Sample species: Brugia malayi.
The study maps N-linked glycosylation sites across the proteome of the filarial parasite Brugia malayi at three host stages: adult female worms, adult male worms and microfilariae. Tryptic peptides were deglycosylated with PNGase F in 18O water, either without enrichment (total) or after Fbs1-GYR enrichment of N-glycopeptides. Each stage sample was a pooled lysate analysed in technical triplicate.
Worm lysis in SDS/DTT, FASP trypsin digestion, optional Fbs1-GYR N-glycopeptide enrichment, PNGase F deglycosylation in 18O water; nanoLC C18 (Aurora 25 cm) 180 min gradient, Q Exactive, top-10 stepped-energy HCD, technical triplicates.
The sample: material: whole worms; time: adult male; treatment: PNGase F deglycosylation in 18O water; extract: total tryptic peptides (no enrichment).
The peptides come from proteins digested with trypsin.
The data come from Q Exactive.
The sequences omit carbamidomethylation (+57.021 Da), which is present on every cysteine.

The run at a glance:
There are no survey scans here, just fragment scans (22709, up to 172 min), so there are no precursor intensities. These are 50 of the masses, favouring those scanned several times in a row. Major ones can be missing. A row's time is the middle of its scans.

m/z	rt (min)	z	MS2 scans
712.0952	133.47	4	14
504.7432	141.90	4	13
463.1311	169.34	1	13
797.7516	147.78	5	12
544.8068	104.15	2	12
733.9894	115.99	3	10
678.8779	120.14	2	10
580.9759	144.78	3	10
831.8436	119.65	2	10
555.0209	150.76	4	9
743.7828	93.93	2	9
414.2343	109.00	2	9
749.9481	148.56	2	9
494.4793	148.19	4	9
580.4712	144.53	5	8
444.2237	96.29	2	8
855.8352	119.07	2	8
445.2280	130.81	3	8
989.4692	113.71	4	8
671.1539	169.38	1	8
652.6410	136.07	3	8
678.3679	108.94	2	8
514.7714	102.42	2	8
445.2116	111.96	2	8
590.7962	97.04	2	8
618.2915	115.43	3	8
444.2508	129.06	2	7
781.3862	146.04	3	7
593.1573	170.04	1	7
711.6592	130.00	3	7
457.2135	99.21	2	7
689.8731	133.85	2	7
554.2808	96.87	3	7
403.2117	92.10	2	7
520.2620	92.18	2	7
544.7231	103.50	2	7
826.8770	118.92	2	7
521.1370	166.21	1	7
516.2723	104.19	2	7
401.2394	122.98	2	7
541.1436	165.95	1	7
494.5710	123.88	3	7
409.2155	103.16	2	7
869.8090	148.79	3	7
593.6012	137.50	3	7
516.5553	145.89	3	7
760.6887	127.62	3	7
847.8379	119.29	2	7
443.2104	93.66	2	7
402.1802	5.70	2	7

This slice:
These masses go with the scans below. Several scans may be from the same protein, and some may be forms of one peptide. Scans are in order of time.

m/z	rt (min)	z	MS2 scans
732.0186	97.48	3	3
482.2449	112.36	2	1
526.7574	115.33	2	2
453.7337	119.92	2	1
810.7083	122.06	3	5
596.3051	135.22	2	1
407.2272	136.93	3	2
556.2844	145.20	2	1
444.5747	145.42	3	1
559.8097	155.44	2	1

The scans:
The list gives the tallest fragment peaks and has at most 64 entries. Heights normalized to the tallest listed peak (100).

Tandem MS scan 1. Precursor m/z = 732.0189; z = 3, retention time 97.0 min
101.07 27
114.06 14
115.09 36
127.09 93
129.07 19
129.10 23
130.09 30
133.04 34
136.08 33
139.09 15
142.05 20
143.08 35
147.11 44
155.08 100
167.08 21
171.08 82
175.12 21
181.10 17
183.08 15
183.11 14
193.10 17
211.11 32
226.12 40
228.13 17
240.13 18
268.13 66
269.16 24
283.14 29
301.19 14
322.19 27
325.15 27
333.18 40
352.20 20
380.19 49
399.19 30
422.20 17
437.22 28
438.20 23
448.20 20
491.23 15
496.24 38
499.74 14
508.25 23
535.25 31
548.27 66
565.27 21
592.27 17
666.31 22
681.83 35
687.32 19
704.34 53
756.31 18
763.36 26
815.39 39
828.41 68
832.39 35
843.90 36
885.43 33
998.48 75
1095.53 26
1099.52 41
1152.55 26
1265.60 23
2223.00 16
Peptide matches: unknown

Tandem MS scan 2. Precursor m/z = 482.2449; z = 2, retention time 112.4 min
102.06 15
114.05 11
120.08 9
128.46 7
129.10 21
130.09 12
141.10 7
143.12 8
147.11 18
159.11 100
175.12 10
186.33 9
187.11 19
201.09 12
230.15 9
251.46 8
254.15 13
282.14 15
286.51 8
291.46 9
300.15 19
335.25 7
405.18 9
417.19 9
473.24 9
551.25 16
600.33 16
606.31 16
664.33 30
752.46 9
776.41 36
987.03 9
Peptide matches:
#1 (+42.01)-ASVLEQM(+15.99)K - 0.99
Assigned peaks: {"y1": 147.11, "y4": 551.25, "y5": 664.33, "b1": 114.05, "b2": 201.09, "b3": 300.15, "y1-H2O": 129.10, "y1-NH3": 130.09, "y2-CH4SO": 230.15, "y3-NH3": 405.18, "y5-CH4SO": 600.33, "b3-H2O": 282.14, "precursor-H2O++": 473.24, "imm E": 102.06}

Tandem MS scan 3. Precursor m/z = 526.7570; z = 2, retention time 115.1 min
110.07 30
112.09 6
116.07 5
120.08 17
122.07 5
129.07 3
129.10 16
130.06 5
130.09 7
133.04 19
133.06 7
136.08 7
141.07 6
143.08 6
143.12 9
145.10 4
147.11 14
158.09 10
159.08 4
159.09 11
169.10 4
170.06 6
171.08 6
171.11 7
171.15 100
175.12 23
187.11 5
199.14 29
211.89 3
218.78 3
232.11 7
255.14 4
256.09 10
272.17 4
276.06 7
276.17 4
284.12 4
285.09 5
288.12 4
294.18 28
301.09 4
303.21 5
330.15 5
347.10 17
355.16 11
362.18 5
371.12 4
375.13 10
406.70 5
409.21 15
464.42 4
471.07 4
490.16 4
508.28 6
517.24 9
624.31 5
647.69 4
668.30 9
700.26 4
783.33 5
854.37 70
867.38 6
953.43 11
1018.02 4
Peptide matches:
#1 VVADCVDFK - 0.99
Assigned peaks: {"y1": 147.11, "y2": 294.18, "y3": 409.21, "y4": 508.28, "y5": 668.30, "y6": 783.33, "y7": 854.37, "y8": 953.43, "b2": 199.14, "y1-H2O": 129.10, "y1-NH3": 130.09, "y2-H2O": 276.17, "a2": 171.15, "int. VA-CO": 143.12, "int. VA": 171.11, "int. DC": 276.06, "int. ADC": 347.10, "int. DCV": 375.13, "int. DCVD": 490.16, "imm F": 120.08, "imm C(cam)": 133.04}

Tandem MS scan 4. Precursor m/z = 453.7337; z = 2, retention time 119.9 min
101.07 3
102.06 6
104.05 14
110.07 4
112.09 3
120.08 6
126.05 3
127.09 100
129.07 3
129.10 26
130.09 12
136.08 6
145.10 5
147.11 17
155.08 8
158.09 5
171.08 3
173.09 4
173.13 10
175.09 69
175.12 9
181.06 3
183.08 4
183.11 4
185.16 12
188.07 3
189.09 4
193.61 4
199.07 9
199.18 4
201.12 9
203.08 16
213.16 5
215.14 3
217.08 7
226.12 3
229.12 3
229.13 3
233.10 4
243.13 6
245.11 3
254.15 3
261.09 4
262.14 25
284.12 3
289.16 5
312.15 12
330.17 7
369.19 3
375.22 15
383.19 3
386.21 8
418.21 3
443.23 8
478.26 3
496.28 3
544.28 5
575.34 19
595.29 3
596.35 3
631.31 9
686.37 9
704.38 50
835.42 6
Peptide matches:
#1 AMESLIDK - 0.99
Assigned peaks: {"y1": 147.11, "y2": 262.14, "y3": 375.22, "y5": 575.34, "y6": 704.38, "y7": 835.42, "y7++": 418.21, "b2": 203.08, "y1-H2O": 129.10, "y1-NH3": 130.09, "y2-NH3": 245.11, "y6-H2O": 686.37, "a2": 175.09, "int. SL-CO": 173.13, "int. SL-H2O": 183.11, "int. ES-CO": 189.09, "int. ES-H2O": 199.07, "int. SL": 201.12, "int. ES": 217.08, "int. ID": 229.12, "int. ME-CO": 233.10, "int. ME": 261.09, "int. ESL-H2O": 312.15, "int. ESL": 330.17, "imm E": 102.06, "imm M": 104.05}
Looks chimeric with: VLEATVISTGPGGR (3+, m/z 452.92): y1 175.12, b2 213.16, y3 289.16, y4 386.21, y5 443.23, y6 544.28, y7 631.31

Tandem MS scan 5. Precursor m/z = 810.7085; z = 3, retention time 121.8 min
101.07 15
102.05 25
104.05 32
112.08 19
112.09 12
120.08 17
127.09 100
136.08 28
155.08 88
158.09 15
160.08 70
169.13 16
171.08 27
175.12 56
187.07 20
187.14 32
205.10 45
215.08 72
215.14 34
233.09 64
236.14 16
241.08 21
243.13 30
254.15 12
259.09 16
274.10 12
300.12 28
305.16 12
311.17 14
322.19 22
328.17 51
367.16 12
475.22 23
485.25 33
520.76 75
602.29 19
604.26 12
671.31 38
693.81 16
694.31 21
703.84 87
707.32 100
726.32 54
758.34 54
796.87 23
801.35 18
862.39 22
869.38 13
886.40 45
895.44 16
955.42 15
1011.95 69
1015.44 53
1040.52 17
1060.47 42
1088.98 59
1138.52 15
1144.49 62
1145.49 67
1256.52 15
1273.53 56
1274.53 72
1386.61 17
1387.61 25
Peptide matches: no confident match
Some peaks fit a peptide that may have been co-isolated: MTIEEEQSGEYFR (2+, m/z 809.85): y1 175.12, b2 233.09, y2 322.19, b4 475.22, y3 485.25, b5 604.26, y5 671.31, y6 758.34, y7 886.40, y8 1015.44, y9 1144.49, y10 1273.53, y11 1386.61

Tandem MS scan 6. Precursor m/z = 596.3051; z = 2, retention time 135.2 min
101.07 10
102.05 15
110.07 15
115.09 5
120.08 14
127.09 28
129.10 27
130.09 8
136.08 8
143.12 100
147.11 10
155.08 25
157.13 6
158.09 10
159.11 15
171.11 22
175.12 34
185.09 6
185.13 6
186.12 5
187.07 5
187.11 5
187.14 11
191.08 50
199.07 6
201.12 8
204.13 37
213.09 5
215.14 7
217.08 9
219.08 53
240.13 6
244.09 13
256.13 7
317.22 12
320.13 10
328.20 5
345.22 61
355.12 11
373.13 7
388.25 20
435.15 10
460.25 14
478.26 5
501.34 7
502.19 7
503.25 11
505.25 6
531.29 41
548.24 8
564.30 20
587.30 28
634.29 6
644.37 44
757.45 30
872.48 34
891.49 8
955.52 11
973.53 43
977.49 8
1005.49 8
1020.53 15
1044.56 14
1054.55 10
Peptide matches:
#1 M(+15.99)ATDLLADGIR - 0.99
Assigned peaks: {"y1": 175.12, "y3": 345.22, "y4": 460.25, "y5": 531.29, "y6": 644.37, "y7": 757.45, "y8": 872.48, "y9": 973.53, "y10": 1044.56, "b2": 219.08, "b3": 320.13, "b4": 435.15, "b5": 548.24, "y1-NH3": 158.09, "y3-NH3": 328.20, "y9-H2O": 955.52, "y9-H2O++": 478.26, "b2-CH4SO": 155.08, "b3-CH4SO": 256.13, "a2": 191.08, "precursor-CH4SO++": 564.30, "precursor-H2O++": 587.30, "int. GI-CO": 143.12, "int. LA-CO": 157.13, "int. GI": 171.11, "int. LA": 185.13, "int. AD": 187.07, "int. TD-H2O": 199.07, "int. TD": 217.08, "int. ADG": 244.09}

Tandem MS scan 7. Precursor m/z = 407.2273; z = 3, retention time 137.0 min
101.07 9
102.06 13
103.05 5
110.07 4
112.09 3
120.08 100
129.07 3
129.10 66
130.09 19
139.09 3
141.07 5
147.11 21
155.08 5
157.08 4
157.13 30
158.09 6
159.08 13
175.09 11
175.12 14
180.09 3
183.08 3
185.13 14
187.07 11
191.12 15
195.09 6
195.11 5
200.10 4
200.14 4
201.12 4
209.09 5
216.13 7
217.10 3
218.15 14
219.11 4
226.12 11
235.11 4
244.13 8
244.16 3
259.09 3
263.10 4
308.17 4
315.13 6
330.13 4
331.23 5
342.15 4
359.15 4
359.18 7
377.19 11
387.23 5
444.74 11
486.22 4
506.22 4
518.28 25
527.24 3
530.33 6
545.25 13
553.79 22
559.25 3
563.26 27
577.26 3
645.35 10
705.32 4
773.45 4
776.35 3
Peptide matches:
#1 LAFDKDAQIAK - 0.99
Assigned peaks: {"y1": 147.11, "y2": 218.15, "y3": 331.23, "y5": 530.33, "y6": 645.35, "y7": 773.45, "y7++": 387.23, "y8++": 444.74, "y9++": 518.28, "y10++": 553.79, "b2": 185.13, "y1-H2O": 129.10, "y1-NH3": 130.09, "y2-H2O": 200.14, "y2-NH3": 201.12, "a2": 157.13, "int. DA-CO": 159.08, "int. DA": 187.07, "int. AF-CO": 191.12, "int. AQ": 200.10, "int. DK-CO": 216.13, "int. AF": 219.11, "int. FD-CO": 235.11, "int. DK": 244.13, "int. FD": 263.10, "int. DAQ": 315.13, "int. DKD": 359.15, "int. FDKD": 506.22, "imm Q": 101.07, "imm F": 120.08}

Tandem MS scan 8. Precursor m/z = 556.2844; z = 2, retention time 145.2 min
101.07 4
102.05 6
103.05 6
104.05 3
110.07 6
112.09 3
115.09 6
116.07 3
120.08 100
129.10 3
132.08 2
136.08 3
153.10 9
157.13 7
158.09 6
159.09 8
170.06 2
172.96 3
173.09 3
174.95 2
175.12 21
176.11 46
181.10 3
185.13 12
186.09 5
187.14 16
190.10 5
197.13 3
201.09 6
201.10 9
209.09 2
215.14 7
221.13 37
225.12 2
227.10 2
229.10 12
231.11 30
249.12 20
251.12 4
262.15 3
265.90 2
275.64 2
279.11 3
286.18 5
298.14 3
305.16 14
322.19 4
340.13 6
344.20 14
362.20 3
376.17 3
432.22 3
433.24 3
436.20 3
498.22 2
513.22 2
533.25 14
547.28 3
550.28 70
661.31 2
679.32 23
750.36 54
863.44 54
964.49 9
Peptide matches:
#1 FTLAEPMFR - 0.99
Assigned peaks: {"y1": 175.12, "y2": 322.19, "y4": 550.28, "y4++": 275.64, "y5": 679.32, "y6": 750.36, "y7": 863.44, "y7++": 432.22, "y8": 964.49, "b2": 249.12, "b3": 362.20, "b4": 433.24, "y1-NH3": 158.09, "y2-NH3": 305.16, "y3-NH3": 436.20, "y4-NH3": 533.25, "y5-H2O": 661.31, "b2-H2O": 231.11, "b3-H2O": 344.20, "a2": 221.13, "precursor-H2O++": 547.28, "int. LA-CO": 157.13, "int. AE-CO": 173.09, "int. LA": 185.13, "int. TL-CO": 187.14, "int. TL-H2O": 197.13, "int. AE": 201.09, "int. PM-CO": 201.10, "int. EP-H2O": 209.09, "int. TL": 215.14, "int. EP": 227.10, "int. PM": 229.10, "int. MF-CO": 251.12, "int. MF": 279.11, "int. TLA": 286.18, "int. AEP": 298.14, "int. PMF": 376.17, "imm E": 102.05, "imm M": 104.05, "imm R-NH3": 112.09, "imm F": 120.08}

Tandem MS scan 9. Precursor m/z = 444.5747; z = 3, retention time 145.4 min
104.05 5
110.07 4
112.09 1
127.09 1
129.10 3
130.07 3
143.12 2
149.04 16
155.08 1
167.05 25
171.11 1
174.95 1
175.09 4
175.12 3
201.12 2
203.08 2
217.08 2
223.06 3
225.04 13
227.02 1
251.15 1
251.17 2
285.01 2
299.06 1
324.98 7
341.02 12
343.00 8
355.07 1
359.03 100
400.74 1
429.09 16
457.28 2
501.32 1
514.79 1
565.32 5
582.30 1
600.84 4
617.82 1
Peptide matches:
#1 MATDLLADGIRR - 0.90
Assigned peaks: {"y1": 175.12, "y4": 501.32, "y4++": 251.17, "y7++": 400.74, "y8++": 457.28, "y9++": 514.79, "y10++": 565.32, "y11++": 600.84, "b2": 203.08, "a2": 175.09, "imm M": 104.05, "imm R-NH3": 112.09}

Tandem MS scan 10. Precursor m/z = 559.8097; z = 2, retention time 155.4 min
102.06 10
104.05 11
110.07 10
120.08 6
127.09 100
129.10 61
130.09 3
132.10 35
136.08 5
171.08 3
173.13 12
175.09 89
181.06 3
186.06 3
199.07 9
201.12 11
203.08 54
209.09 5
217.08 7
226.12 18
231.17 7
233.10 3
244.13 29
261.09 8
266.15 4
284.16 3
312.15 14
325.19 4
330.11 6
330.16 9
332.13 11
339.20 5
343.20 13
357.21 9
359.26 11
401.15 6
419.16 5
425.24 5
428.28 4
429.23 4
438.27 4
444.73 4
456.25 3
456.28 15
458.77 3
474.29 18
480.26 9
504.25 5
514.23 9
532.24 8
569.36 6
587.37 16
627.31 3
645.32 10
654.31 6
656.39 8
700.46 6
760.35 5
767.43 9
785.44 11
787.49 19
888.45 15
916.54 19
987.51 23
Relative to scan 4, this peptide measures about 212.15 Da heavier. Shared peaks include that scan's b2. Shifted by that mass: that scan's y1 to 359.26 (y3 here), y2 to 474.29 (y4 here), y3 to 587.37 (y5 here), y5 to 787.49 (y7 here), y6 to 916.54 (y8 here).
Peptide matches:
#1 AMESLIDKVL - 0.99
Assigned peaks: {"y1": 132.10, "y2": 231.17, "y3": 359.26, "y4": 474.29, "y5": 587.37, "y6": 700.46, "y7": 787.49, "y8": 916.54, "y8++": 458.77, "b2": 203.08, "b3": 332.13, "b4": 419.16, "b5": 532.24, "b6": 645.32, "b7": 760.35, "b8": 888.45, "b8++": 444.73, "b9": 987.51, "y4-H2O": 456.28, "y5-H2O": 569.36, "b4-H2O": 401.15, "b5-H2O": 514.23, "b6-H2O": 627.31, "a2": 175.09, "a5": 504.25, "int. SL-CO": 173.13, "int. ES-H2O": 199.07, "int. SL": 201.12, "int. ES": 217.08, "int. ME-CO": 233.10, "int. DK": 244.13, "int. ME": 261.09, "int. ESL-H2O": 312.15, "int. ESL": 330.16, "int. DKV": 343.20, "int. IDK": 357.21, "int. SLID": 429.23, "imm E": 102.06, "imm M": 104.05}

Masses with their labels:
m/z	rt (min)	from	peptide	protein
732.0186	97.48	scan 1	no label	-
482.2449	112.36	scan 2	(+42.01)-ASVLEQM(+15.99)K	bma-tald-1
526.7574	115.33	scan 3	VVADCVDFK	bma-tald-1
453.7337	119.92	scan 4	AMESLIDK	bma-tald-1
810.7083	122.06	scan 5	no label	-
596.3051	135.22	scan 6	M(+15.99)ATDLLADGIR	bma-tald-1
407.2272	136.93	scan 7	LAFDKDAQIAK	bma-tald-1
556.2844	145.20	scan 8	FTLAEPMFR	bma-tald-1
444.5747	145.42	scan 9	MATDLLADGIRR	bma-tald-1
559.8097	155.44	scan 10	AMESLIDKVL	bma-tald-1

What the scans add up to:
- Scans 2, 3, 4, 6, 7, 8, 9 and 10: 8 peptides of Transaldolase (bma-tald-1, A0A0K0IZT0). These scans cover residues 2-9, 14-22, 103-113, 279-287, 295-306 and 313-322 of its 322 residues.